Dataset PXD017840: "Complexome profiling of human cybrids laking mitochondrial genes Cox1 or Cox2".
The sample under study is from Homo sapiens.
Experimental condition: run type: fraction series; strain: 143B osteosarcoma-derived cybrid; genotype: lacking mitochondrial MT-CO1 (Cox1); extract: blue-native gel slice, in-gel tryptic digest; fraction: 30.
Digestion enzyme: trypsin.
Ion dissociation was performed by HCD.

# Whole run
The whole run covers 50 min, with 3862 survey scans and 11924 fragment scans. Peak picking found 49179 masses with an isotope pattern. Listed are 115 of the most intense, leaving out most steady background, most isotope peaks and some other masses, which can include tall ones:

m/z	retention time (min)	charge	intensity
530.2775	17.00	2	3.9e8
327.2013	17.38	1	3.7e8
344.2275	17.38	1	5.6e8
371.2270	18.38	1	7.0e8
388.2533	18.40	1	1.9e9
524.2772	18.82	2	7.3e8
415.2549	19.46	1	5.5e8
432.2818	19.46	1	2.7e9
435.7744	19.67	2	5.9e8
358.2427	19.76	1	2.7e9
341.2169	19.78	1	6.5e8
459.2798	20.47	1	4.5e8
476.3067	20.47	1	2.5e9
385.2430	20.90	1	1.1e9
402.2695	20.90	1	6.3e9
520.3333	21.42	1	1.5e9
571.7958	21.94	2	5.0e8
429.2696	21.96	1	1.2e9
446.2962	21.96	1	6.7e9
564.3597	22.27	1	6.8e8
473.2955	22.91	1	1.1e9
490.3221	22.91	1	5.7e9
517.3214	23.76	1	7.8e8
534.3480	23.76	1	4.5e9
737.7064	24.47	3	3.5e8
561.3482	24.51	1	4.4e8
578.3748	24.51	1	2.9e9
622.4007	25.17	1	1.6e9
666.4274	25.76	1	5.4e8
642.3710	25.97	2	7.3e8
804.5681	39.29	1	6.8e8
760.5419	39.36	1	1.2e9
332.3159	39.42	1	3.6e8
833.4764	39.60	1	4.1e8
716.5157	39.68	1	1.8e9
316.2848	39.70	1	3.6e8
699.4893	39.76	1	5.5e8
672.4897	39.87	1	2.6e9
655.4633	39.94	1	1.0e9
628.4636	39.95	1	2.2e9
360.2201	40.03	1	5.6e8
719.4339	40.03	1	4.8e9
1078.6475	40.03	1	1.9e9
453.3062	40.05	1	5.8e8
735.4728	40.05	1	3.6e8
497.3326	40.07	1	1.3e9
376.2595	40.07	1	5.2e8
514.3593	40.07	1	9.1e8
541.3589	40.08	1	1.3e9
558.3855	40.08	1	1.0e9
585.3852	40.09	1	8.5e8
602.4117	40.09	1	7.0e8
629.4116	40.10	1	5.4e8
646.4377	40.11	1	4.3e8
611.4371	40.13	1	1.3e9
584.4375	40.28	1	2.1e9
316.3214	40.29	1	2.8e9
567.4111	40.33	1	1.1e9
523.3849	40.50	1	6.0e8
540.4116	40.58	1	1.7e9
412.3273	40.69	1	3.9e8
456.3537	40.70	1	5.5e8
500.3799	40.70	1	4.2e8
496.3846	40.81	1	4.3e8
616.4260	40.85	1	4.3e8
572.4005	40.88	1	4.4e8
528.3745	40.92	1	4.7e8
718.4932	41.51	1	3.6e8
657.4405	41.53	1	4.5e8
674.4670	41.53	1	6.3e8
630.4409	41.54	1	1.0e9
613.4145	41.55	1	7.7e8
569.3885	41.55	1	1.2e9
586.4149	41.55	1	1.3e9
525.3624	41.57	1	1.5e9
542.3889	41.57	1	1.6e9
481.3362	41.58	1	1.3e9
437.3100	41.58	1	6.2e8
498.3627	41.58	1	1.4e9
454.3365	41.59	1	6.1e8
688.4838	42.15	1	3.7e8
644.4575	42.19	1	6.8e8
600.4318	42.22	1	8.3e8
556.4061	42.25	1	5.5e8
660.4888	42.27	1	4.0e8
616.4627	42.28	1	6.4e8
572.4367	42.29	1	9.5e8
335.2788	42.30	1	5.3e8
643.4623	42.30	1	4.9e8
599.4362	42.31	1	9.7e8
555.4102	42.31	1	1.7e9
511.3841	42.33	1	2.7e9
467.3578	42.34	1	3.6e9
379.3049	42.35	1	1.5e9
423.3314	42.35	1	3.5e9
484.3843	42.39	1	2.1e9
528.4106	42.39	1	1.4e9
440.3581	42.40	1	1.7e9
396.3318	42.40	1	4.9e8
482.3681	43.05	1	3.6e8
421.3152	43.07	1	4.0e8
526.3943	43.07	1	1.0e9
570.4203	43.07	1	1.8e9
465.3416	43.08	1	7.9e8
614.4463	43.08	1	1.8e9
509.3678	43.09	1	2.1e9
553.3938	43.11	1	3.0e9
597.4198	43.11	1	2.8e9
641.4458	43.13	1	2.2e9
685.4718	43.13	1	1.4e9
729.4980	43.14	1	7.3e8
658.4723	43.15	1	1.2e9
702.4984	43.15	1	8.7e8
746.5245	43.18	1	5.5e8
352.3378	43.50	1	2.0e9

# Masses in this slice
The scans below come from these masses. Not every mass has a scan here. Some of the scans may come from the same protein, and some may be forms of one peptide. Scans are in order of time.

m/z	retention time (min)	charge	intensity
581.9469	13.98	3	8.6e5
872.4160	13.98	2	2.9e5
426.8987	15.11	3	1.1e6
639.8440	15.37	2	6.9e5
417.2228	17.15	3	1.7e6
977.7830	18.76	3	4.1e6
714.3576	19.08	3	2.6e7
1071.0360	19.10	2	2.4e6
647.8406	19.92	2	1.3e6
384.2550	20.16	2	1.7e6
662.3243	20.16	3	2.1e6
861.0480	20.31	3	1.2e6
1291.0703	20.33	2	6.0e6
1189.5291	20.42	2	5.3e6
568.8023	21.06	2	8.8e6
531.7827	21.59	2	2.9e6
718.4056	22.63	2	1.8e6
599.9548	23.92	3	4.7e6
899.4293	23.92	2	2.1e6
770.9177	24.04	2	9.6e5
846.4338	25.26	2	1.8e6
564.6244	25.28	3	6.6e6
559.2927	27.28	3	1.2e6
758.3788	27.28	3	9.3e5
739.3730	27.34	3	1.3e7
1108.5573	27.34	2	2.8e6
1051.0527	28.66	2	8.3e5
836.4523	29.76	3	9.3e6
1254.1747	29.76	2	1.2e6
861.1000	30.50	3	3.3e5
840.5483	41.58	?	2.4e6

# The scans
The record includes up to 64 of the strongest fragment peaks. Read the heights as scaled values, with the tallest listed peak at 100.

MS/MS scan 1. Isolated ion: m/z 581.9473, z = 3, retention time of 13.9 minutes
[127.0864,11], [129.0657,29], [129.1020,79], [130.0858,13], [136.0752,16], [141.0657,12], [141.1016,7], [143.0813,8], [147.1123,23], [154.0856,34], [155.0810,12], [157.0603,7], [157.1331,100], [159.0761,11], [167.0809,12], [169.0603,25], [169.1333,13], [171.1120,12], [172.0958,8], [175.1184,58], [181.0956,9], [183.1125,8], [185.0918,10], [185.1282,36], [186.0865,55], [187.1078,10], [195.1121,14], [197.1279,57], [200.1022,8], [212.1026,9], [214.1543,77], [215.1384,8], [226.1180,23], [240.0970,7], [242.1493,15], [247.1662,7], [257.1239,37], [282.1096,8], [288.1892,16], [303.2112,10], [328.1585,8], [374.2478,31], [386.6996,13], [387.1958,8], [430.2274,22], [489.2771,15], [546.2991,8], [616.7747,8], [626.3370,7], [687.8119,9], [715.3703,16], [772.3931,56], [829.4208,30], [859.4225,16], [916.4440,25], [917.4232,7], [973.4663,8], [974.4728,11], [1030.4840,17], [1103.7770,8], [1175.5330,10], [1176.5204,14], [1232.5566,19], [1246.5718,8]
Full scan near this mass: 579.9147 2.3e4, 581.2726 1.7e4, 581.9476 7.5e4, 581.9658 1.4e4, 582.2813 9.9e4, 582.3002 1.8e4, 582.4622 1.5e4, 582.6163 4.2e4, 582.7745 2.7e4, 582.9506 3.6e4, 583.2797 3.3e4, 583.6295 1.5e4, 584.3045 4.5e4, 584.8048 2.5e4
Likeliest peptide: ALGQAASD[+57.0215]NSGPEDAKR (0.40) or ALGQAASDNSGPE[+57.0215]DAKR (0.20) or ALGQAASDNSGPED[+57.0215]AKR (0.15) or none of these (0.25)
The peaks do not settle the modification site.
Source protein: BOS complex subunit NOMO2 (NOMO2, Q5JPE7) (or a close relative), if the peptide is right
Annotation, taking the likeliest candidate: a2 (157.13), y1 (175.12), b2 (185.13), a3 (214.15), b3 (242.15), int. GQA (257.12), y2 (303.21), int. GQAA (328.16), y3 (374.25), y7^2+ (386.70), y4 (489.28), y11^2+ (616.77), y13^2+ (687.81), y6 (715.37), y7 (772.39), y8 (859.42), y9 (973.47), y11 (1232.56)

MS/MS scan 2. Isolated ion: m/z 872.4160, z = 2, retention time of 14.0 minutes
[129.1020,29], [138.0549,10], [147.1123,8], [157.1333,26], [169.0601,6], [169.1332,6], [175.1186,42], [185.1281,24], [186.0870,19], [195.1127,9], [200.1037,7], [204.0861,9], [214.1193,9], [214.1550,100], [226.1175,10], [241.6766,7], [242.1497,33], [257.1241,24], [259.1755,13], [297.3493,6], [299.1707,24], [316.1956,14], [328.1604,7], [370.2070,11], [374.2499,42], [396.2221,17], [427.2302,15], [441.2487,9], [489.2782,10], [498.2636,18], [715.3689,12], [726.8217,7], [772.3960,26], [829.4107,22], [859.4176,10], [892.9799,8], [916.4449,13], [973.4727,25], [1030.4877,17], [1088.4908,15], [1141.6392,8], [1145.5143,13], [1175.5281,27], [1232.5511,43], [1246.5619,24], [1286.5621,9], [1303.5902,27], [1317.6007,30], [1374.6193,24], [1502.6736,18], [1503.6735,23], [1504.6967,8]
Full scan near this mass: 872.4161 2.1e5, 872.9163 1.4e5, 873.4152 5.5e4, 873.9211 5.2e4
Likeliest peptide: [+57.0215]-ALGQAASDNSGPEDAKR (0.45) or ALGQAASDNSGPE[+57.0215]DAKR (0.20) or ALGQAASD[+57.0215]NSGPEDAKR (0.05) or none of these (0.30)
The peaks do not settle the modification site.
Source protein: BOS complex subunit NOMO2 (NOMO2, Q5JPE7) (or a close relative), if the peptide is right
Annotation, taking the likeliest candidate: y1 (175.12), int. GQ (186.09), int. QA (200.10), a2 (214.16), b2 (242.15), int. GQA (257.12), b3 (299.17), int. GQAA (328.16), int. LGQA (370.21), y3 (374.25), b4 (427.23), y4 (489.28), b5 (498.26), y6 (715.37), y7 (772.40), y8 (859.42), y9 (973.47), y10 (1088.49), y11 (1175.53), y12 (1246.56), y13 (1317.60), y15 (1502.67), y15 M+1 (1503.67)

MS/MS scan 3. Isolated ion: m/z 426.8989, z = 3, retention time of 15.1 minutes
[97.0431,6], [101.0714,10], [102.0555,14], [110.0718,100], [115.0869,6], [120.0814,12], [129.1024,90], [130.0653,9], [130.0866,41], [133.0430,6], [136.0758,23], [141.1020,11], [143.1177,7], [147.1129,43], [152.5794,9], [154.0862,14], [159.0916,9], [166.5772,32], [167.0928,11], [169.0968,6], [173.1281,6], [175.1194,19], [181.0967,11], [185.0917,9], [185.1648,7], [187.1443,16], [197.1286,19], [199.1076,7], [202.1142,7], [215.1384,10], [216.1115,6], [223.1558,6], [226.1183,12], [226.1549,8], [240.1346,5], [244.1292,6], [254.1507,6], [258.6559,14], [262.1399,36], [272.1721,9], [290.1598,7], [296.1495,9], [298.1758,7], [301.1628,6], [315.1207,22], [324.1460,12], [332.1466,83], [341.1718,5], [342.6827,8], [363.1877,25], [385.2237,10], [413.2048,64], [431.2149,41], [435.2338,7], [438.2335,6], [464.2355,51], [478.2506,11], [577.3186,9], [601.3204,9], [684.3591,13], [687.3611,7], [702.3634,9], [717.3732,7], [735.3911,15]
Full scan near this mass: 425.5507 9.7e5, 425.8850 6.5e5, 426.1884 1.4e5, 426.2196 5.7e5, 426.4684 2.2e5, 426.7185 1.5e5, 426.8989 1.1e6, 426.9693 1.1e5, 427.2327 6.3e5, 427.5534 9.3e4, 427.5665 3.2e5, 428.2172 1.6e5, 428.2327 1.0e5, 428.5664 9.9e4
Likeliest peptide: HH[+57.0215]VLGTITTDK (0.40) or H[+57.0215]HVLGTITTDK (0.25) or [+57.0215]-HHVLGTITTDK (0.10) or none of these (0.25)
The peaks do not settle the modification site.
Source protein: BOS complex subunit NOMO2 (NOMO2, Q5JPE7) (or a close relative), if the peptide is right
Annotation, taking the likeliest candidate: immonium H (110.07), y1-H2O (129.10), y1-NH3 (130.09), y1 (147.11), b2^2+ (166.58), int. TI-CO (187.14), int. TI-H2O (197.13), int. TI (215.14), b3^2+ (216.11), y2-H2O (244.13), y2 (262.14), b5^2+ (301.16), b2 (332.15), b6-H2O^2+ (342.68), y3 (363.19), b3-H2O (413.20), b3 (431.21), y4 (464.24), y5 (577.32), b5 (601.32), b6-H2O (684.36), b6 (702.36), y7-H2O (717.37), y7 (735.39)

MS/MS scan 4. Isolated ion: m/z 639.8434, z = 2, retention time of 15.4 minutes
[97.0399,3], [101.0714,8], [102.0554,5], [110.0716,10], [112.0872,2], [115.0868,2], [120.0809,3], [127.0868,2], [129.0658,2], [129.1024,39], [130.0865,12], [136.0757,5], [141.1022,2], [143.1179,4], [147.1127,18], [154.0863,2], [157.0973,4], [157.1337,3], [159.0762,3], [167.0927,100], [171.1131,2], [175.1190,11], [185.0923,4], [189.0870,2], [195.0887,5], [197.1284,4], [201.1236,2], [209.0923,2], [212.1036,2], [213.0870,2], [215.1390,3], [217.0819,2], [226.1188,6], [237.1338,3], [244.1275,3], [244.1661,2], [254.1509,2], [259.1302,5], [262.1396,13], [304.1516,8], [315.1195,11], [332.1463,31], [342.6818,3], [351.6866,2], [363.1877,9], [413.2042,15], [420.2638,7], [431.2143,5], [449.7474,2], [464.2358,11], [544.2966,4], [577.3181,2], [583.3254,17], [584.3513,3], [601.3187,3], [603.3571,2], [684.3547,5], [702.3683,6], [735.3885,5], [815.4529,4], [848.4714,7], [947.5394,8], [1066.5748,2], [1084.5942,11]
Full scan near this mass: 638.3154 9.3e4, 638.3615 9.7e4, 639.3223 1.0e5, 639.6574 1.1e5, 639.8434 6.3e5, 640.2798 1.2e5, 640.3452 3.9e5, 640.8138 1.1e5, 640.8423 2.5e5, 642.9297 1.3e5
Likeliest peptide: H[+57.0215]HVLGTITTDK (0.45) or [+57.0215]-HHVLGTITTDK (0.45)
The peaks do not settle the modification site.
Source protein: BOS complex subunit NOMO2 (NOMO2, Q5JPE7) (or a close relative)
Annotation, taking the likeliest candidate: immonium H (110.07), y1-H2O (129.10), y1-NH3 (130.09), int. LG-CO (143.12), y1 (147.11), int. GT (159.08), a1 (167.09), int. LG (171.11), int. TD-CO (189.09), int. TI-H2O (197.13), int. TI (215.14), int. TD (217.08), int. HV (237.13), y2-H2O (244.13), y2 (262.14), a2 (304.15), b2 (332.15), b6-H2O^2+ (342.68), b6^2+ (351.69), y3 (363.19), b3-H2O (413.20), b3 (431.21), b8-H2O^2+ (449.75), y4 (464.24), b4 (544.30), y5 (577.32), b5 (601.32), b6-H2O (684.35), b6 (702.37), y7 (735.39), b7 (815.45), y8 (848.47), y9 (947.54), y10 (1084.59)

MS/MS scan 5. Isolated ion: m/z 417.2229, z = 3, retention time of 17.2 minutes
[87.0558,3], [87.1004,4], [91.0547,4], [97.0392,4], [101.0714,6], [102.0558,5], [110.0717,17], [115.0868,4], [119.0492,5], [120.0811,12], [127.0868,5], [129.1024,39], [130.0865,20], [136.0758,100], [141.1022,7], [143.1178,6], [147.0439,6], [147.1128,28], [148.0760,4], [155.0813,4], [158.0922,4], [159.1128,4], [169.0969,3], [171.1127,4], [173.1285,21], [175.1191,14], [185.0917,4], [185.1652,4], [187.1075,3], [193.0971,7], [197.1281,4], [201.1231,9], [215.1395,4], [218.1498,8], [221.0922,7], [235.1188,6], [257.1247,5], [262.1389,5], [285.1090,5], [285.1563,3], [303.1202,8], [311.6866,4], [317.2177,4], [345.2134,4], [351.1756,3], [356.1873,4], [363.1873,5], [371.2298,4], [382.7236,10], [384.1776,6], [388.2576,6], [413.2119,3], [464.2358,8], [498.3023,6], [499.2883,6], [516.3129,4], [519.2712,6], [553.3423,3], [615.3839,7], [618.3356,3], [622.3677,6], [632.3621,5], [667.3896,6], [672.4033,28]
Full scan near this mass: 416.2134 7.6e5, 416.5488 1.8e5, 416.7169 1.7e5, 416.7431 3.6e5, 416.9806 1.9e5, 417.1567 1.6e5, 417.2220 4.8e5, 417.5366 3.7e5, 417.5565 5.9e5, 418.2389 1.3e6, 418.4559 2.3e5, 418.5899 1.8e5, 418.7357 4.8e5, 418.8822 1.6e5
Likeliest peptide: [+27.9949]-HHVLGTITTDK (0.85) or none of these (0.15)
Source protein: BOS complex subunit NOMO2 (NOMO2, Q5JPE7) (or a close relative)
Annotation: immonium H (110.07), y1-H2O (129.10), y1-NH3 (130.09), y1 (147.11), y2 (262.14), b2-H2O (285.11), b2 (303.12), y3 (363.19), b3-H2O (384.18), y4 (464.24)

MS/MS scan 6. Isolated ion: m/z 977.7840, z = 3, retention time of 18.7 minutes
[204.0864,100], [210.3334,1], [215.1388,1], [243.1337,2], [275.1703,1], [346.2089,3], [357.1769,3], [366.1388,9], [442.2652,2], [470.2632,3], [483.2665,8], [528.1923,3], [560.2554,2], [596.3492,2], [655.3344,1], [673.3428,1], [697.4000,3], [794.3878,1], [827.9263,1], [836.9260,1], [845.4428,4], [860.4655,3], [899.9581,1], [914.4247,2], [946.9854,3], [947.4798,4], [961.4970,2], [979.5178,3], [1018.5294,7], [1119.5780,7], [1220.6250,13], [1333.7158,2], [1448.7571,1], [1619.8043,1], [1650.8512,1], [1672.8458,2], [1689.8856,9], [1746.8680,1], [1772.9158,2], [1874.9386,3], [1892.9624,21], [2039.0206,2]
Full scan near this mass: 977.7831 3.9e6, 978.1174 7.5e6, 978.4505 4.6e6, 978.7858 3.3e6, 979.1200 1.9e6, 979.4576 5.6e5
Likeliest peptide: LEN[+1241.4545]ITTGTYTIHAQK (0.90)
Source protein: BOS complex subunit NOMO2 (NOMO2, Q5JPE7) (or a close relative)
Annotation: oxonium HexNAc (204.09), a2 (215.14), b2 (243.13), y2 (275.17), y3 (346.21), b3 (357.18), oxonium HexHexNAc (366.14), a4 (442.27), b4 (470.26), y4 (483.27), oxonium Hex2HexNAc (528.19), y5 (596.35), b6-NH3 (655.33), y6 (697.40), Y0^2+ (845.44), y7 (860.47), Y1^2+ (946.99), Y1^2+ M+1 (947.48), y8 (961.50), y9 (1018.53), y10 (1119.58), y11 (1220.63), y12 (1333.72), Y0 (1689.89), Y1 (1892.96), Y1+Fuc (2039.02)

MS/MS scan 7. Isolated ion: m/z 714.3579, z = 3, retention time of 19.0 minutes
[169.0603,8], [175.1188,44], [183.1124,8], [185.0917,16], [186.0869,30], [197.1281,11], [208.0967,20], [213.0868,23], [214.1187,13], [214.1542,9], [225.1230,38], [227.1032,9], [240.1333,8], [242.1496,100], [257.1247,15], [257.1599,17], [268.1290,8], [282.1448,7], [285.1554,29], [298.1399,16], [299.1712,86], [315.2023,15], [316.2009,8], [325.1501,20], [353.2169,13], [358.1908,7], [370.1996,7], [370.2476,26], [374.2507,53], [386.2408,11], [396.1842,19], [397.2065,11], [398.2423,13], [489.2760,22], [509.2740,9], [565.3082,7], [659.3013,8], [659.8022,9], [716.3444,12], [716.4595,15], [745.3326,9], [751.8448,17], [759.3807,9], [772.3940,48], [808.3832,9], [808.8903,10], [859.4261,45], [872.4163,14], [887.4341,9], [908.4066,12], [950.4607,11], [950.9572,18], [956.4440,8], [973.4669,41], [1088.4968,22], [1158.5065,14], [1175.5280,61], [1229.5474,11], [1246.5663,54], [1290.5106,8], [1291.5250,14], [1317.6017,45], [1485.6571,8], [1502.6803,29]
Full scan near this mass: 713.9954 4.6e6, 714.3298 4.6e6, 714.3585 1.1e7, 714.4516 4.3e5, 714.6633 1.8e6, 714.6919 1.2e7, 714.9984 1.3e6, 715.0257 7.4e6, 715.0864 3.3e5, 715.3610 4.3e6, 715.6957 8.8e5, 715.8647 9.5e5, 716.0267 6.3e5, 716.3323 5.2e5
Likeliest peptide: LQGVGALGQAASDNSGPEDAKR (0.99)
Source protein: BOS complex subunit NOMO2 (NOMO2, Q5JPE7) (or a close relative)
Annotation: y1 (175.12), int. QG (186.09), int. GVG (214.12), a2 (214.15), b2-NH3 (225.12), int. PE (227.10), b2 (242.15), int. GQA (257.12), b3-NH3 (282.14), int. QGV (285.16), b3 (299.17), y6^2+ (358.19), a4 (370.25), y3 (374.25), b4 (398.24), y4 (489.28), b6-NH3 (509.27), y13^2+ (659.30), y13^2+ M+1 (659.80), y15^2+ (751.84), y7 (772.39), y16^2+ (808.38), y16^2+ M+1 (808.89), y8 (859.43), y18^2+ (872.42), y20^2+ (950.46), y20^2+ M+1 (950.96), y9-NH3 (956.44), y9 (973.47), y10 (1088.50), y11-NH3 (1158.51), y11 (1175.53), y12-NH3 (1229.55), y12 (1246.57), y13 (1317.60), y15-NH3 (1485.66), y15 (1502.68)

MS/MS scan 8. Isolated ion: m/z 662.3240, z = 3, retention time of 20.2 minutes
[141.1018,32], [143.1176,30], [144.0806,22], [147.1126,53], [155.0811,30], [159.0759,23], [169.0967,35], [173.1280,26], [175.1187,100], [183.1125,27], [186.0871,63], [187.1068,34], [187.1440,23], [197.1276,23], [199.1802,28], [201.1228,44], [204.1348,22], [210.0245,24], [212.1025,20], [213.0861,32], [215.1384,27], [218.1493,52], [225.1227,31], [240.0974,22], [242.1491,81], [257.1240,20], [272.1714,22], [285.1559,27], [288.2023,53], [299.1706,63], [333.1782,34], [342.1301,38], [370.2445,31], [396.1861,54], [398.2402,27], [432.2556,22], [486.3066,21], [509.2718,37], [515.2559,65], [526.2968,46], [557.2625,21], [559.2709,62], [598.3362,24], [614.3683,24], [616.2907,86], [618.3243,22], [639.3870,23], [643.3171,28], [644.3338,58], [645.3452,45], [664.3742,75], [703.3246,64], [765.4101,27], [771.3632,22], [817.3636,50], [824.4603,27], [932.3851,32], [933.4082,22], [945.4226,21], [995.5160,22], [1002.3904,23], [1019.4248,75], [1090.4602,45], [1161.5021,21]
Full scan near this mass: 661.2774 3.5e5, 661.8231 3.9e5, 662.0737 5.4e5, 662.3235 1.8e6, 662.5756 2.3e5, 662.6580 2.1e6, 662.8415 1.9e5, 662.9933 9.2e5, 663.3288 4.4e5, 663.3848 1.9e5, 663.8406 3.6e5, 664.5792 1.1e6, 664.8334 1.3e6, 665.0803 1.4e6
Relative to scan 7, the neutral mass is about 156.10 Da lighter. Shared peaks include that scan's b2, b3 and b4. Moved by the same mass: that scan's y3 to 218.15 (y2 here), y4 to 333.18 (y3 here), y7 to 616.29 (y6 here), y8 to 703.32 (y7 here), y9 to 817.36 (y8 here).
Likeliest peptide: LQGVGALGQAASDNSGPEDAK (0.99)
Source protein: BOS complex subunit NOMO2 (NOMO2, Q5JPE7) (or a close relative)
Annotation: y1 (147.11), int. GP (155.08), int. AS (159.08), int. QG (186.09), y2-NH3 (201.12), y2 (218.15), b2-NH3 (225.12), b2 (242.15), int. GQA (257.12), int. QGV (285.16), b3 (299.17), y3 (333.18), int. PED (342.13), a4 (370.24), b4 (398.24), b6-NH3 (509.27), b6 (526.30), y5 (559.27), y6 (616.29), b7 (639.39), y7 (703.32), y8 (817.36), b9 (824.46), y9 (932.39), y10-NH3 (1002.39), y10 (1019.42), y11 (1090.46), y12 (1161.50)

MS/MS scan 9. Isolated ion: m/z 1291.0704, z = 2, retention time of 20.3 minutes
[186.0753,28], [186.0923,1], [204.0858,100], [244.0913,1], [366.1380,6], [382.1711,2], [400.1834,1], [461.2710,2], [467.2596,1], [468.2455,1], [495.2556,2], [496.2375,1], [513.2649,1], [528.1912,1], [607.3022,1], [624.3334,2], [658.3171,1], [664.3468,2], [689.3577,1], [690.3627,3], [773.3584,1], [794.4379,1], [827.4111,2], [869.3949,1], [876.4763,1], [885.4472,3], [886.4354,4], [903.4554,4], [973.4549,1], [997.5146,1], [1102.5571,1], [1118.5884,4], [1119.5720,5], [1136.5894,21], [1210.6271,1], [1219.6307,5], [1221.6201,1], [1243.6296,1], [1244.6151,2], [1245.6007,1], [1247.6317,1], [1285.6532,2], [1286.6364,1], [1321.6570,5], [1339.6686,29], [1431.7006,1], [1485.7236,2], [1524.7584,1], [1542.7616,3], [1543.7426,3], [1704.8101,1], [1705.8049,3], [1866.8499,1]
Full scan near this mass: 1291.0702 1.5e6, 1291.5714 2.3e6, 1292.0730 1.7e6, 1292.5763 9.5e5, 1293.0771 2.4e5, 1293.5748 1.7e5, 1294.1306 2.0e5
Likeliest peptide: ENVGIYN[+1444.5339]LSK (0.90)
Source protein: BOS complex subunit NOMO2 (NOMO2, Q5JPE7) (or a close relative)
Annotation: oxonium HexNAc-H2O (186.08), oxonium HexNAc (204.09), b2 (244.09), oxonium HexHexNAc (366.14), b4-H2O (382.17), b4 (400.18), y4 (461.27), b5-H2O (495.26), b5-NH3 (496.24), b5 (513.26), oxonium Hex2HexNAc (528.19), y5-NH3 (607.30), y5 (624.33), b6-H2O (658.32), y7 (794.44), y8-NH3 (876.48), b8-H2O (885.45), b8-NH3 (886.44), b8 (903.46), b9-NH3 (973.45), Y0 (1136.59), Y1 (1339.67), Y1+Fuc (1485.72), Y2 (1542.76), Y3 (1704.81), Y3 M+1 (1705.80), Y4 (1866.85)

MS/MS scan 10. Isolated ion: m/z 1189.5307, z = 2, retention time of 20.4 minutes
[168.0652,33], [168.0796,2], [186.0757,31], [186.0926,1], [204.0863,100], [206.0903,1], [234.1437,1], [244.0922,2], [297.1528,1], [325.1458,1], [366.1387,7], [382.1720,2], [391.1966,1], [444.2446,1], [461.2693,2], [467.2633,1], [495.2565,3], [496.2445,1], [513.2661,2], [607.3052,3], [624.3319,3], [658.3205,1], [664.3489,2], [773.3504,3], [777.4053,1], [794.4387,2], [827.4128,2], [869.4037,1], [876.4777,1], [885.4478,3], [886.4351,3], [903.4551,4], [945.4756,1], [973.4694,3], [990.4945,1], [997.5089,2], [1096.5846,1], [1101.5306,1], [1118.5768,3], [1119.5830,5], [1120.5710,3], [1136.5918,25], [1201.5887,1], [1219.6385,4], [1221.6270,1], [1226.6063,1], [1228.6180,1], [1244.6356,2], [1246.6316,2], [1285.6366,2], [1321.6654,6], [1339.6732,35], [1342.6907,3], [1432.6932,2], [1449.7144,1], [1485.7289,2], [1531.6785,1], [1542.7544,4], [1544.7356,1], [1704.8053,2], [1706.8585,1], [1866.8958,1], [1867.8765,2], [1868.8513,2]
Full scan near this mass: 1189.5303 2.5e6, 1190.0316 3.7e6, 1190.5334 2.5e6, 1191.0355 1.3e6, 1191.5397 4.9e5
Likeliest peptide: ENVGIYN[+1241.4545]LSK (0.90)
Source protein: BOS complex subunit NOMO2 (NOMO2, Q5JPE7) (or a close relative)
Annotation: oxonium HexNAc-2H2O (168.07), oxonium HexNAc-H2O (186.08), oxonium HexNAc (204.09), y2 (234.14), b2 (244.09), b3-H2O (325.15), oxonium HexHexNAc (366.14), b4-H2O (382.17), int. IYN (391.20), y4-NH3 (444.24), y4 (461.27), b5-H2O (495.26), b5-NH3 (496.24), b5 (513.27), y5-NH3 (607.31), y5 (624.33), b6-H2O (658.32), b7-NH3 (773.35), y7-NH3 (777.41), y7 (794.44), y8-NH3 (876.48), b8-H2O (885.45), b8-NH3 (886.44), b8 (903.46), b9-NH3 (973.47), b9 (990.49), Y0 (1136.59), Y1 (1339.67), Y1+Fuc (1485.73), Y2 (1542.75), Y3 (1704.81)

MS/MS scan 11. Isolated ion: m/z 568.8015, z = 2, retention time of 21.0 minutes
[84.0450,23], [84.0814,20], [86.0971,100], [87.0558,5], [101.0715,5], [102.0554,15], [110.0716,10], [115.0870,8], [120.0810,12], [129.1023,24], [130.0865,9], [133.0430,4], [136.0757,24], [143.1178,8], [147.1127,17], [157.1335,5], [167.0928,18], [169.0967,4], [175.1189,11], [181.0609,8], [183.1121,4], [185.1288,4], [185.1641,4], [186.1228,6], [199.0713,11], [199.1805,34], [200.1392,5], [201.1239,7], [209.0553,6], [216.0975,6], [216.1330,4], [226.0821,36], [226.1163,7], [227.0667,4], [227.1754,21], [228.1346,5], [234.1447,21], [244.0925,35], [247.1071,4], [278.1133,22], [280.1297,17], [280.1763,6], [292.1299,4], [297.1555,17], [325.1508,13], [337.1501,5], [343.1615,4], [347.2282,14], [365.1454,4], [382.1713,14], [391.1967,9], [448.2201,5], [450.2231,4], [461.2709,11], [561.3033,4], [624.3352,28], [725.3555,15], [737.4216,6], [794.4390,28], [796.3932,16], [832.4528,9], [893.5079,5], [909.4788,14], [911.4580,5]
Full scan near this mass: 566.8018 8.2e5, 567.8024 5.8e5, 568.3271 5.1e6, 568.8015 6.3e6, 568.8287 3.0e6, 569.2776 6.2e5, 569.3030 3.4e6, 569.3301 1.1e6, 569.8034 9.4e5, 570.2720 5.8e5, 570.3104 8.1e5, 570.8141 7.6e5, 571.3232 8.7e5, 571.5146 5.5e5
Likeliest peptide: ENVGIYNLSK (0.99)
Source protein: BOS complex subunit NOMO2 (NOMO2, Q5JPE7) (or a close relative)
Annotation: immonium E-H2O (84.05), immonium K-NH3 (84.08), immonium L/I (86.10), immonium N (87.06), a1 (102.06), y1-H2O (129.10), y1-NH3 (130.09), immonium Y (136.08), y1 (147.11), int. LS-H2O (183.11), int. NL-CO (200.14), int. LS (201.12), a2 (216.10), y2-H2O (216.13), b2-H2O (226.08), b2-NH3 (227.07), int. NL (228.13), y2 (234.14), b2 (244.09), int. YN (278.11), b3-H2O (325.15), b3 (343.16), y3 (347.23), b4-H2O (382.17), int. IYN (391.20), int. GIYN (448.22), y4 (461.27), y5 (624.34), y6 (737.42), y7 (794.44), y8 (893.51)

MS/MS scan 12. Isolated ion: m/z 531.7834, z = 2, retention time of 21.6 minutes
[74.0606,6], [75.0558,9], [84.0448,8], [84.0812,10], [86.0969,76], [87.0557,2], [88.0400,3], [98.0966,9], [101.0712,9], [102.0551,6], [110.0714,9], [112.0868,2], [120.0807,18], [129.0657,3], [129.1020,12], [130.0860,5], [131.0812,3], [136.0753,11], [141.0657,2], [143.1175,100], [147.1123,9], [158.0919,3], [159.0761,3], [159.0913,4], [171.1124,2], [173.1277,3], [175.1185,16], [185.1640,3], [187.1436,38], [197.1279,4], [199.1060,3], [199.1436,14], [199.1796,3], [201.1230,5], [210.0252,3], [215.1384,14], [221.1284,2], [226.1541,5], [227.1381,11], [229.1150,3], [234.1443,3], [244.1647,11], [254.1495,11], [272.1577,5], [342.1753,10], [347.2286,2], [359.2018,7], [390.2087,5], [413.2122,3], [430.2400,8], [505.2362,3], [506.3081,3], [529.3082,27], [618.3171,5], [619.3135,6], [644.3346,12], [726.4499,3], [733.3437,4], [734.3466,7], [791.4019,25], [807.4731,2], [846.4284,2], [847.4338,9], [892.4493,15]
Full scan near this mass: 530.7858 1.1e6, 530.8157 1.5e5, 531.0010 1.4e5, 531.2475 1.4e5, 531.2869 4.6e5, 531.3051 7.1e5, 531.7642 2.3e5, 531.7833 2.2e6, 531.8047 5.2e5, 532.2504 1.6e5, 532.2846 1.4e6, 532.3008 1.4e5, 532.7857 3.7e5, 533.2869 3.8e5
Likeliest peptide: [+57.0215]-ITFDVAPSR (0.90)
Source protein: BOS complex subunit NOMO2 (NOMO2, Q5JPE7) (or a close relative)
Annotation: immonium T (74.06), immonium L/I (86.10), immonium D (88.04), immonium R-NH3 (112.09), immonium F (120.08), a1 (143.12), y1-NH3 (158.09), b1 (171.11), y1 (175.12), a2 (244.16), b2-H2O (254.15), b2 (272.16), y3-NH3 (342.18), y3 (359.20), y4-NH3 (413.21), y4 (430.24), y5 (529.31), y6 (644.33), y7 (791.40), y8 (892.45)

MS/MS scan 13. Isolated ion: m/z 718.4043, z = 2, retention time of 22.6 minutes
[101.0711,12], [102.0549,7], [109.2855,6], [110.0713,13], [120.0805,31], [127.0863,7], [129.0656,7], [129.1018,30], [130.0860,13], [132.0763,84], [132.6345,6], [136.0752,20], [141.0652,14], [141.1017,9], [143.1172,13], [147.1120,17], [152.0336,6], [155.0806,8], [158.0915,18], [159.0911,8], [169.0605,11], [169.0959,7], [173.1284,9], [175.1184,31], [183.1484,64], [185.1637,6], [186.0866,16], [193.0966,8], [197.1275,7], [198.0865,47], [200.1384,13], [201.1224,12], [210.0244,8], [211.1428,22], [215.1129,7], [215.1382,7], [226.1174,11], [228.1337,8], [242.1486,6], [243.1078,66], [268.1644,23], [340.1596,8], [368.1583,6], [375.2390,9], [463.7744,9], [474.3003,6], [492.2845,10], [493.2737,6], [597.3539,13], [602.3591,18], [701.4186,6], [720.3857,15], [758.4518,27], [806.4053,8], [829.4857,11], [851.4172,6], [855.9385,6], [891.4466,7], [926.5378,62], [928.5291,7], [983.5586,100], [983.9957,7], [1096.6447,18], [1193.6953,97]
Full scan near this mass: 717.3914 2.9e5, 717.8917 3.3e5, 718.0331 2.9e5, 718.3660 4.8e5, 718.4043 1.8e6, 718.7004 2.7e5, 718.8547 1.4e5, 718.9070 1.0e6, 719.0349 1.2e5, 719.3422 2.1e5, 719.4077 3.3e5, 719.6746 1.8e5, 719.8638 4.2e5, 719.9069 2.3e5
Likeliest peptide: [+57.0215]-GQPLGPAGVQVSLR (0.70) or none of these (0.30)
Source protein: BOS complex subunit NOMO2 (NOMO2, Q5JPE7) (or a close relative), if the peptide is right
Annotation: immonium Q (101.07), int. GP-CO (127.09), int. AG (129.07), int. PA-CO (141.10), int. GP (155.08), y1-NH3 (158.09), int. PA (169.10), int. SL-CO (173.13), y1 (175.12), int. PL-CO (183.15), int. VQ-CO (200.14), int. SL (201.12), int. PL (211.14), a2 (215.11), int. QP (226.12), int. VQ (228.13), b2 (243.11), int. PLG (268.16), b3 (340.16), y9^2+ (463.77), y4 (474.30), y10^2+ (492.28), int. PLGPAG (493.27), y12^2+ (597.35), y5 (602.36), y7 (758.45), y8 (829.49), y9 (926.54), y10 (983.56), y11 (1096.64), y12 (1193.70)

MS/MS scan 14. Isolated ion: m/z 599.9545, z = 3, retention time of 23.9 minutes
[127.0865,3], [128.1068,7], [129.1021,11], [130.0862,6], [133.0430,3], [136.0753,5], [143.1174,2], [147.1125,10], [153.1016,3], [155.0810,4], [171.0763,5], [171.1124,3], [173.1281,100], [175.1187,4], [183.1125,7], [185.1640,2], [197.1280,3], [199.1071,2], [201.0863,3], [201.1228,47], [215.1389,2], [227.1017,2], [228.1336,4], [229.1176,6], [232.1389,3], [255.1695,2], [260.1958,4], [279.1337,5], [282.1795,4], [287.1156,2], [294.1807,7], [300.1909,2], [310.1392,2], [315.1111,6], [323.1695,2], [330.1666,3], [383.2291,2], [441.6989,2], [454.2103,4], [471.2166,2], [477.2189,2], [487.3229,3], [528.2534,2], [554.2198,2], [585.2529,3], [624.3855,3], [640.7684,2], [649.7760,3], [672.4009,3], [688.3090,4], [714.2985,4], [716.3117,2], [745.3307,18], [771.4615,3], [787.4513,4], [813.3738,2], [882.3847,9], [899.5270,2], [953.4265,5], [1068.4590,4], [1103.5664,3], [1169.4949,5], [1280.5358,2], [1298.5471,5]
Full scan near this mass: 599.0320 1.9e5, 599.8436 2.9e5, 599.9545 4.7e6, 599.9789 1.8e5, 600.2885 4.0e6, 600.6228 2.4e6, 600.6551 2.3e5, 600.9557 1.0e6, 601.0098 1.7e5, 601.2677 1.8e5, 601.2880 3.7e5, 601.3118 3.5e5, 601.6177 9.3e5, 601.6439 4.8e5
Likeliest peptide: SLVTVETDAHGSFC[+57.0215]FK (0.99)
Source protein: BOS complex subunit NOMO2 (NOMO2, Q5JPE7) (or a close relative)
Annotation: y1-H2O (129.10), y1-NH3 (130.09), immonium C(cam) (133.04), y1 (147.11), a2 (173.13), b2-H2O (183.11), b2 (201.12), int. VE (229.12), b3-H2O (282.18), y2 (294.18), b3 (300.19), int. TVE (330.17), b4-H2O (383.23), y7^2+ (441.70), y3 (454.21), y8^2+ (477.22), y10^2+ (585.25), y11-H2O^2+ (640.77), y11^2+ (649.78), y5 (688.31), y6 (745.33), y7 (882.38), y8 (953.43), y9 (1068.46), y10 (1169.49), y11-H2O (1280.54), y11 (1298.55)

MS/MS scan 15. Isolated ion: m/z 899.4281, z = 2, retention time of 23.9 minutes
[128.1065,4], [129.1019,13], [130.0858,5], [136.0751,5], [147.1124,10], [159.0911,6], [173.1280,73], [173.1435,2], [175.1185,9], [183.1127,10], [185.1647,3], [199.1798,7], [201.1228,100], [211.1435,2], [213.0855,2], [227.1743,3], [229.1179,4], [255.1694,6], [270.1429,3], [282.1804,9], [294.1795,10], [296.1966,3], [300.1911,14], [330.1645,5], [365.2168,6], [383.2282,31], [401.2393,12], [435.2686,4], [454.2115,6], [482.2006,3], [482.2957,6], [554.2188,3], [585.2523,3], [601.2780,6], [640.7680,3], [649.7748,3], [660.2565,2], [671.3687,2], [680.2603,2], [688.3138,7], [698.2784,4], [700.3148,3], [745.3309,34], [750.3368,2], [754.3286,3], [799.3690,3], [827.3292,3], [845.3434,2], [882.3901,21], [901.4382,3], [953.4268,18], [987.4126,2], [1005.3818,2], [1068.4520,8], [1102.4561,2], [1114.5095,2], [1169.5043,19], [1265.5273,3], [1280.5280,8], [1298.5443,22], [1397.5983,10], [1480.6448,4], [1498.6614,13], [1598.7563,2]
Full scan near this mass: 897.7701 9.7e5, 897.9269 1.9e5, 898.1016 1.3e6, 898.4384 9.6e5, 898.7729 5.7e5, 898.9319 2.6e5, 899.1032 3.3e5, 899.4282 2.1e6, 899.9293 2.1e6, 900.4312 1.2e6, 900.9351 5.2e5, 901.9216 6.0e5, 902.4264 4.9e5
Same neutral mass as scan 14, at another charge and at about the same time. Recurring here: that scan's y6, y7, y8, y9, y10, y10^2+, y11 and y11^2+.
Likeliest peptide: SLVTVETDAHGSFC[+57.0215]FK (0.99)
Source protein: BOS complex subunit NOMO2 (NOMO2, Q5JPE7) (or a close relative)
Annotation: y1-H2O (129.10), y1-NH3 (130.09), y1 (147.11), a2 (173.13), b2-H2O (183.11), b2 (201.12), int. VE (229.12), b3-H2O (282.18), y2 (294.18), b3 (300.19), int. TVE (330.16), b4-H2O (383.23), b4 (401.24), y3 (454.21), b5-H2O (482.30), y10^2+ (585.25), y4 (601.28), y11-H2O^2+ (640.77), y11^2+ (649.77), y5 (688.31), y6 (745.33), y14^2+ (799.37), y7 (882.39), y8 (953.43), y9 (1068.45), y10 (1169.50), y11-H2O (1280.53), y11 (1298.54), y12 (1397.60), y13-H2O (1480.64), y13 (1498.66)

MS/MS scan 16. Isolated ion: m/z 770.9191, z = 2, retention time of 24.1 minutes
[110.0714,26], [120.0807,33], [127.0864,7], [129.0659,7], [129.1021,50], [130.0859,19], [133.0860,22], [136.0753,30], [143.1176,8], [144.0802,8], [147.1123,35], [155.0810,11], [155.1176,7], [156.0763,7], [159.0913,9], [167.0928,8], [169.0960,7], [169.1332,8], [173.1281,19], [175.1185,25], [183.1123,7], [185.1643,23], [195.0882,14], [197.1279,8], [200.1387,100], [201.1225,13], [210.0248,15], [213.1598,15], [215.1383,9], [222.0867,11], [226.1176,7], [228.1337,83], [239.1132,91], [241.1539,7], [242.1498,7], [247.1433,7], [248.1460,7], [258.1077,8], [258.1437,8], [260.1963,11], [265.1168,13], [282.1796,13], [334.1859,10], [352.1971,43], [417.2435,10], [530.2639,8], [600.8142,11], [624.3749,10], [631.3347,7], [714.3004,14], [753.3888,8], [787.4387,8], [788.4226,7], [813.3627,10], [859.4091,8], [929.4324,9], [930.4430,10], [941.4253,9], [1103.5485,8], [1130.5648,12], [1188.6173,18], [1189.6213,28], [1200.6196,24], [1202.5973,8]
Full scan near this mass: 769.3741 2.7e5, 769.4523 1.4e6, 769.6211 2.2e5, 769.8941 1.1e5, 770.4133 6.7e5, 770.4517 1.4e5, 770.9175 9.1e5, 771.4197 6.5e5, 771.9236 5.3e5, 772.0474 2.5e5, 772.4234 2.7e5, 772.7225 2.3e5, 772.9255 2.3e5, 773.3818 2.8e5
Likeliest peptide: [+57.0215]-GLLPGC[+57.0215]VYHVQLK (0.55) or none of these (0.45)
Source protein: BOS complex subunit NOMO2 (NOMO2, Q5JPE7) (or a close relative), if the peptide is right
Annotation: immonium H (110.07), y1-H2O (129.10), y1-NH3 (130.09), immonium Y (136.08), y1 (147.11), a2 (200.14), b2 (228.13), y2 (260.20), y10^2+ (600.81), y5 (624.37), int. PGC[+57.0215]VYH (714.30), y6 (787.44), y9 (1103.55), y10 (1200.62)

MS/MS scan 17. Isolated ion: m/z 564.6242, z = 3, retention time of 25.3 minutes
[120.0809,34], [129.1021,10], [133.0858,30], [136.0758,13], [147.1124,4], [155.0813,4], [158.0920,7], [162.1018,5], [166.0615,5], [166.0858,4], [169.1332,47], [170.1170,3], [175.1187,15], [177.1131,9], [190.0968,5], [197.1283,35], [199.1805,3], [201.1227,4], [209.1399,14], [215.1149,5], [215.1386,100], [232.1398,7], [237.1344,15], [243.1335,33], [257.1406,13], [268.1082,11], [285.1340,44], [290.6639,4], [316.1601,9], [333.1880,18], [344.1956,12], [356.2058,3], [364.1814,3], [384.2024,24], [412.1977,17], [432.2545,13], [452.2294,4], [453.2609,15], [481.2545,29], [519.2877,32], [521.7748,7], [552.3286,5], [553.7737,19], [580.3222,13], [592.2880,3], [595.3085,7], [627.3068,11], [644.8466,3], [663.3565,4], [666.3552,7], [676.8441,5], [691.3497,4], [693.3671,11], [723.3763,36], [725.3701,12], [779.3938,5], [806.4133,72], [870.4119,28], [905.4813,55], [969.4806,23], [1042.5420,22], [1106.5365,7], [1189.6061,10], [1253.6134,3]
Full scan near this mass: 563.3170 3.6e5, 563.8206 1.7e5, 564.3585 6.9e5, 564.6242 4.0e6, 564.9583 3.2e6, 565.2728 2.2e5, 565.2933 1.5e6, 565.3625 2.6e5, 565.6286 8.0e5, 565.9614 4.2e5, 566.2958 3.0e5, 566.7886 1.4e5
Likeliest peptide: IEPVFHVM[+15.9949]GFSVTGR (0.99)
Source protein: BOS complex subunit NOMO2 (NOMO2, Q5JPE7) (or a close relative)
Annotation: immonium F (120.08), y1-NH3 (158.09), int. PV-CO (169.13), y1 (175.12), int. PV (197.13), int. VT (201.12), int. HV-CO (209.14), y2-NH3 (215.11), a2 (215.14), y2 (232.14), int. HV (237.13), b2 (243.13), int. FH-CO (257.14), int. FH (285.13), y3-NH3 (316.16), y3 (333.19), int. PVF (344.20), int. VFH (384.20), y4 (432.25), int. PVFH (481.25), y5 (519.29), y10-CH4SO^2+ (521.77), y10^2+ (553.77), int. PVFHV (580.32), y11-CH4SO^2+ (595.31), y11^2+ (627.31), y12-CH4SO^2+ (644.85), y6 (666.36), y12^2+ (676.84), y13-CH4SO^2+ (693.37), b6 (723.38), y13^2+ (725.37), y8-CH4SO (806.41), y8 (870.41), y9-CH4SO (905.48), b8 (969.48), y10-CH4SO (1042.54), y10 (1106.54), y11-CH4SO (1189.61), y11 (1253.61)

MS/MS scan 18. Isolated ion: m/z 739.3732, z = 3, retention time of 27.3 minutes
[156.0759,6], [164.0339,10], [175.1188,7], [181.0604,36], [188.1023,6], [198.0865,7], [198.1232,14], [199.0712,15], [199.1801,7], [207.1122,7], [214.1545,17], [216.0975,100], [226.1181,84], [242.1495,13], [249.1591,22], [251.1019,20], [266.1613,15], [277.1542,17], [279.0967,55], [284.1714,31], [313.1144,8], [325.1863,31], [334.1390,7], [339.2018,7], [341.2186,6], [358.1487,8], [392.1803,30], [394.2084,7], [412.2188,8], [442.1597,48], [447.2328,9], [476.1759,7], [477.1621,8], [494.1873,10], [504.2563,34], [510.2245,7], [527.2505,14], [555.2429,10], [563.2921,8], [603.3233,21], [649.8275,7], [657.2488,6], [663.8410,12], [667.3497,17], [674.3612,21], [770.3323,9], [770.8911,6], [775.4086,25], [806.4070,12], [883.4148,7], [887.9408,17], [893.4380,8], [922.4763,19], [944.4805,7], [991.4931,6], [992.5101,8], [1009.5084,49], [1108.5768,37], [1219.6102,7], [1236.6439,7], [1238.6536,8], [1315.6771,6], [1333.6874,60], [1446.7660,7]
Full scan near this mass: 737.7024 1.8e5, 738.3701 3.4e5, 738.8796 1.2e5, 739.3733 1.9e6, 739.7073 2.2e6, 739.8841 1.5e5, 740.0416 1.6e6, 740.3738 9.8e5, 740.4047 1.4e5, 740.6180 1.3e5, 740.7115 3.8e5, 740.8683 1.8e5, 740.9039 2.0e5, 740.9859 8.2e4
Likeliest peptide: SQYDYILPQVSFTAVGYHK (0.99)
Source protein: BOS complex subunit NOMO2 (NOMO2, Q5JPE7) (or a close relative)
Annotation: a2 (188.10), b2-H2O (198.09), int. PQ-CO (198.12), b2-NH3 (199.07), b2 (216.10), int. PQ (226.12), int. YI-CO (249.16), int. YD-CO (251.10), y2-H2O (266.16), int. YI (277.15), int. YD (279.10), y2 (284.17), int. PQV (325.19), int. LPQ (339.20), int. GYH (358.15), int. DYI (392.18), int. PQVS (412.22), int. YDY (442.16), y3 (447.23), b4-H2O (476.18), b4-NH3 (477.16), b4 (494.19), y4 (504.26), int. YDYI (555.24), y5 (603.32), b5 (657.25), y12^2+ (667.35), y6 (674.36), b6 (770.33), y7 (775.41), b7 (883.41), y8 (922.48), y9-H2O (991.49), y9 (1009.51), y10 (1108.58), y11-NH3 (1219.61), y11 (1236.64), y12-H2O (1315.68), y12 (1333.69), y13 (1446.77)

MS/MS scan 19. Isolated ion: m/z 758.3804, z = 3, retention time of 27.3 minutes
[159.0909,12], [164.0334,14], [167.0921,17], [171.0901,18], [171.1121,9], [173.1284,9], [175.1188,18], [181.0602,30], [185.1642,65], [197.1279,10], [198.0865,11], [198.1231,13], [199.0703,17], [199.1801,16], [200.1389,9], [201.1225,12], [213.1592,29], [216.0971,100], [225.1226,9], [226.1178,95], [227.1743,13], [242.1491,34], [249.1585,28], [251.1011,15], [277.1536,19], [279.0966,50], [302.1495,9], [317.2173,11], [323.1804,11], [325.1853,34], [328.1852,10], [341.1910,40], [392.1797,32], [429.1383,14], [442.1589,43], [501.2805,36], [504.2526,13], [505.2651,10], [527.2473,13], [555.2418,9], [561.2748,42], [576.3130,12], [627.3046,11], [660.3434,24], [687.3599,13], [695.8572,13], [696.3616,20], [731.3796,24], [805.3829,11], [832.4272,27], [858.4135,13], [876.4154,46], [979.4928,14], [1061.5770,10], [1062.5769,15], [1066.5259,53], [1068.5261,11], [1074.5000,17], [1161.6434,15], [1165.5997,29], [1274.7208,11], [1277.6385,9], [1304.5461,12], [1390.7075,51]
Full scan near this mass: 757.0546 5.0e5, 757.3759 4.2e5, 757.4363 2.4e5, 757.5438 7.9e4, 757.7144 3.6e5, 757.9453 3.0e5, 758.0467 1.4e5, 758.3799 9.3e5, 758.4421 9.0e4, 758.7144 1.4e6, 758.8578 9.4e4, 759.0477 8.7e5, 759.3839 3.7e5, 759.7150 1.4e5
Against scan 18, this peptide measures about 57.02 Da heavier. Shared peaks include that scan's b2. Moved by the same mass: that scan's y2 to 341.19, y3 to 504.25, y4 to 561.27, y5 to 660.34, y6 to 731.38.
Likeliest peptide: SQYDYILPQVSFTAVGYH[+57.0215]K (0.70) or none of these (0.30)
Source protein: BOS complex subunit NOMO2 (NOMO2, Q5JPE7) (or a close relative), if the peptide is right
Annotation: b2-H2O (198.09), b2-NH3 (199.07), b2 (216.10), y2-H2O (323.18), int. PQV (325.19), y2 (341.19), int. DYI (392.18), int. YDY (442.16), y3 (504.25), int. DYIL (505.27), int. YDYI (555.24), y4 (561.27), y5 (660.34), y12^2+ (695.86), y12^2+ M+1 (696.36), y6 (731.38), y7 (832.43), y8 (979.49), y9 (1066.53), y10 (1165.60), y12 (1390.71)

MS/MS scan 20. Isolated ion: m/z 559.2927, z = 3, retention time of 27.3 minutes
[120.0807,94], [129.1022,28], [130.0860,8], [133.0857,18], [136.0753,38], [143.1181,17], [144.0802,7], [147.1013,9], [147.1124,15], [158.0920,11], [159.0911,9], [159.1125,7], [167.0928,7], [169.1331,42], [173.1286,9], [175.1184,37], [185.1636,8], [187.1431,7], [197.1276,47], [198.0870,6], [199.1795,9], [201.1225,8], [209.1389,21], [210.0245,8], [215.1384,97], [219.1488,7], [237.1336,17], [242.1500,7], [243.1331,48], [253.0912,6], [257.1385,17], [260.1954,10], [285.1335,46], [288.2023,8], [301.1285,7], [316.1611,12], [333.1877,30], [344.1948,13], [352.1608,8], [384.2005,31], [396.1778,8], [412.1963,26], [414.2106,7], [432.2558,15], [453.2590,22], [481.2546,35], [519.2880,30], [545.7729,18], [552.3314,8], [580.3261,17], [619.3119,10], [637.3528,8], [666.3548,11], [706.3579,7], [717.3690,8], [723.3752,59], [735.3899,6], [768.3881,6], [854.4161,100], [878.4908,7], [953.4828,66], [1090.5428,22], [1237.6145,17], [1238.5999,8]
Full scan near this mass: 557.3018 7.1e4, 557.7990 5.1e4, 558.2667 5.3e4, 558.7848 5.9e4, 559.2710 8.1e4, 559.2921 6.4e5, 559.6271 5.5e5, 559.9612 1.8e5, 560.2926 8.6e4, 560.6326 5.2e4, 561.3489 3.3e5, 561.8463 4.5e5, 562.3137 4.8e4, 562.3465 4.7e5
Against scan 17, this peptide measures about 15.99 Da lighter. The peaks in common include scan 17's b2, b6, y1, y3, y4, y5 and y6. Moved by the same mass, divided by the ion's charge: scan 17's b8 to 953.48, y8 to 854.42, y10 to 1090.54, y10^2+ to 545.77, y11 to 1237.61.
Likeliest peptide: IEPVFHVMGFSVTGR (0.99)
Source protein: BOS complex subunit NOMO2 (NOMO2, Q5JPE7) (or a close relative)
Annotation: immonium F (120.08), y1-NH3 (158.09), int. PV-CO (169.13), int. VT-CO (173.13), y1 (175.12), int. PV (197.13), int. VT (201.12), int. HV-CO (209.14), a2 (215.14), int. HV (237.13), b2 (243.13), int. FH-CO (257.14), int. FH (285.13), y3-NH3 (316.16), y3 (333.19), int. PVF (344.19), int. VFH (384.20), y4 (432.26), int. PVFH (481.25), y5 (519.29), y10^2+ (545.77), int. PVFHV (580.33), y11^2+ (619.31), y6 (666.35), y7-NH3 (706.36), y13^2+ (717.37), b6 (723.38), y8 (854.42), b8 (953.48), y10 (1090.54), y11 (1237.61)

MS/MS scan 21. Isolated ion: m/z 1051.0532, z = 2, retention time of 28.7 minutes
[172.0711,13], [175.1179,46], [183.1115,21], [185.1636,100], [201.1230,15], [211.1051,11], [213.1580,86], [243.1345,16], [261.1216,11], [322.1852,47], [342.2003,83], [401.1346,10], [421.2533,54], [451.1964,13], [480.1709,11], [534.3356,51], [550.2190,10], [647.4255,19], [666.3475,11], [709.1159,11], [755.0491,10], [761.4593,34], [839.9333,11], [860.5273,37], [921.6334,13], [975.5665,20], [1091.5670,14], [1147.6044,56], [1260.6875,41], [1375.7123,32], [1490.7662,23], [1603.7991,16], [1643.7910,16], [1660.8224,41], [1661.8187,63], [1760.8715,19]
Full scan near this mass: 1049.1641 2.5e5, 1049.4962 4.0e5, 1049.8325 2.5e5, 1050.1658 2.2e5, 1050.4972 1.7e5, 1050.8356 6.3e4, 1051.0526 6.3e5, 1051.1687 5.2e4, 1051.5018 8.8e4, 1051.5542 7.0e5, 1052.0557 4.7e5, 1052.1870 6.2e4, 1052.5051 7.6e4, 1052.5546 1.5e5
Likeliest peptide: VIEVGNNDID[+57.0215]DVNIIVFR (0.70) or none of these (0.30)
Source protein: BOS complex subunit NOMO2 (NOMO2, Q5JPE7) (or a close relative), if the peptide is right
Annotation: int. GN (172.07), y1 (175.12), a2 (185.16), b2 (213.16), int. IE (243.13), y2 (322.19), b3 (342.20), y3 (421.25), y4 (534.34), y5 (647.43), y6 (761.46), y7 (860.53), y9 (1147.60), y10 (1260.69), y11 (1375.71), y13 (1603.80), y14-NH3 (1643.79), y14 (1660.82), y14 M+1 (1661.82)

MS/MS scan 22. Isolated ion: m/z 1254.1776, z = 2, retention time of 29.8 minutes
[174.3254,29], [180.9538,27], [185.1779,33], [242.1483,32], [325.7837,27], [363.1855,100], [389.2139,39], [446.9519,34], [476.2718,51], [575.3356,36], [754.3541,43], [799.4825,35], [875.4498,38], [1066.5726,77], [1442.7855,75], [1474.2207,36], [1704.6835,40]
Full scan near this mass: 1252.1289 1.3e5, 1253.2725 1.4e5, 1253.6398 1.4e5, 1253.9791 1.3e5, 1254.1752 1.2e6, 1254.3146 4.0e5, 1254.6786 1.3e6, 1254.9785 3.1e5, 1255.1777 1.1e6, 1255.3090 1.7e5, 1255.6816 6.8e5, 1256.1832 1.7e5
Likeliest peptide: AGLFLEGQIHPELEGVEIVISEK (0.90)
Source protein: BOS complex subunit NOMO2 (NOMO2, Q5JPE7) (or a close relative)
Annotation: b3 (242.15), y3 (363.19), b4 (389.21), y4 (476.27), y5 (575.34), b10 (1066.57)

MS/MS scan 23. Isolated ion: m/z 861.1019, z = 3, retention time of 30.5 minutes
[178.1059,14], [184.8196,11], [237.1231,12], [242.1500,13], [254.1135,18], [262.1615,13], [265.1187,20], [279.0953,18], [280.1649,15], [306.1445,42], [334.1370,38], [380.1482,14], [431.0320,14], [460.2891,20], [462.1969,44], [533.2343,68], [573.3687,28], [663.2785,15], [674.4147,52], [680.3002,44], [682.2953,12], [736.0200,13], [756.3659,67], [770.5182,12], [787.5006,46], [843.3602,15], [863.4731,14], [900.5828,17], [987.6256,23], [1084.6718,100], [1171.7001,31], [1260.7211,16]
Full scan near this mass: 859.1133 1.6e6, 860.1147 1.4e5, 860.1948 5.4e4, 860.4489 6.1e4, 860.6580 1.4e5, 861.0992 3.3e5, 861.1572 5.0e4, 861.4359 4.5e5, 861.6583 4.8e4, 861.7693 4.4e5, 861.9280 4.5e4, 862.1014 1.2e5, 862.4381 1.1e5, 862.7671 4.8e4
Likeliest peptide: [+57.0215]-FEQAFYTYDTSSPSILTLTAIR (0.70) or none of these (0.30)
Source protein: BOS complex subunit NOMO2 (NOMO2, Q5JPE7) (or a close relative), if the peptide is right
Annotation: int. YT-CO (237.12), int. YT (265.12), int. YD (279.10), a2 (306.14), b2 (334.14), y4 (460.29), b3 (462.20), b4 (533.23), y5 (573.37), b5-NH3 (663.28), y6 (674.41), b5 (680.30), y7 (787.50), b6 (843.36), y8 (900.58), y9 (987.63), y10 (1084.67), y11 (1171.70)

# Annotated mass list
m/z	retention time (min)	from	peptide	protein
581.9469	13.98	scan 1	ALGQAASD[+57.0215]NSGPEDAKR (only a guess)	NOMO2 (or a close relative), if the peptide is right
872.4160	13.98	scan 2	[+57.0215]-ALGQAASDNSGPEDAKR (only a guess)	NOMO2 (or a close relative), if the peptide is right
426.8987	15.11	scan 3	HH[+57.0215]VLGTITTDK (only a guess)	NOMO2 (or a close relative), if the peptide is right
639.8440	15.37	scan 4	H[+57.0215]HVLGTITTDK (site uncertain)	NOMO2 (or a close relative)
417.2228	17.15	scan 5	[+27.9949]-HHVLGTITTDK	NOMO2 (or a close relative)
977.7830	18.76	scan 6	LEN[+1241.4545]ITTGTYTIHAQK	NOMO2 (or a close relative)
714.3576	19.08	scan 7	LQGVGALGQAASDNSGPEDAKR	NOMO2 (or a close relative)
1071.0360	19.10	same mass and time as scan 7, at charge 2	LQGVGALGQAASDNSGPEDAKR	NOMO2 (or a close relative)
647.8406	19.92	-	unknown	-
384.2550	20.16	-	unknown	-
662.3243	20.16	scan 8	LQGVGALGQAASDNSGPEDAK	NOMO2 (or a close relative)
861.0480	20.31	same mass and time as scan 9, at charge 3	ENVGIYN[+1444.5339]LSK	NOMO2 (or a close relative)
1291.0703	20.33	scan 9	ENVGIYN[+1444.5339]LSK	NOMO2 (or a close relative)
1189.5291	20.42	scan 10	ENVGIYN[+1241.4545]LSK	NOMO2 (or a close relative)
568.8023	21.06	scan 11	ENVGIYNLSK	NOMO2 (or a close relative)
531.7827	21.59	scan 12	[+57.0215]-ITFDVAPSR	NOMO2 (or a close relative)
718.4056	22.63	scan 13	[+57.0215]-GQPLGPAGVQVSLR (uncertain)	NOMO2 (or a close relative), if the peptide is right
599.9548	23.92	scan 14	SLVTVETDAHGSFC[+57.0215]FK	NOMO2 (or a close relative)
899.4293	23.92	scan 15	SLVTVETDAHGSFC[+57.0215]FK	NOMO2 (or a close relative)
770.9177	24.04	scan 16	[+57.0215]-GLLPGC[+57.0215]VYHVQLK (uncertain)	NOMO2 (or a close relative), if the peptide is right
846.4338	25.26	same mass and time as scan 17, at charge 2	IEPVFHVM[+15.9949]GFSVTGR	NOMO2 (or a close relative)
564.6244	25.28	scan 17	IEPVFHVM[+15.9949]GFSVTGR	NOMO2 (or a close relative)
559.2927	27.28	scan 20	IEPVFHVMGFSVTGR	NOMO2 (or a close relative)
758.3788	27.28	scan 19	SQYDYILPQVSFTAVGYH[+57.0215]K (uncertain)	NOMO2 (or a close relative), if the peptide is right
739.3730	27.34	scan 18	SQYDYILPQVSFTAVGYHK	NOMO2 (or a close relative)
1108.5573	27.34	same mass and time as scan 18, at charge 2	SQYDYILPQVSFTAVGYHK	NOMO2 (or a close relative)
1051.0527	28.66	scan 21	VIEVGNNDID[+57.0215]DVNIIVFR (uncertain)	NOMO2 (or a close relative), if the peptide is right
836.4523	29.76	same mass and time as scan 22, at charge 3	AGLFLEGQIHPELEGVEIVISEK	NOMO2 (or a close relative)
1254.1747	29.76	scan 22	AGLFLEGQIHPELEGVEIVISEK	NOMO2 (or a close relative)
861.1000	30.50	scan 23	[+57.0215]-FEQAFYTYDTSSPSILTLTAIR (uncertain)	NOMO2 (or a close relative), if the peptide is right
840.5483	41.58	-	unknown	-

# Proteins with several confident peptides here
- Scans 4, 5, 6, 7, 8, 9, 10, 11, 12, 14, 15, 17, 18, 20 and 22: 10 peptides of BOS complex subunit NOMO2 (NOMO2, Q5JPE7). These scans cover residues 300-308, 320-334, 367-381, 441-456, 612-621, 666-676, 799-821, 1121-1139 and 1191-1212 of its 1267 residues. Each could also come from a close relative. Scans 1, 2, 3, 13, 16, 19, 21 and 23 may belong here too.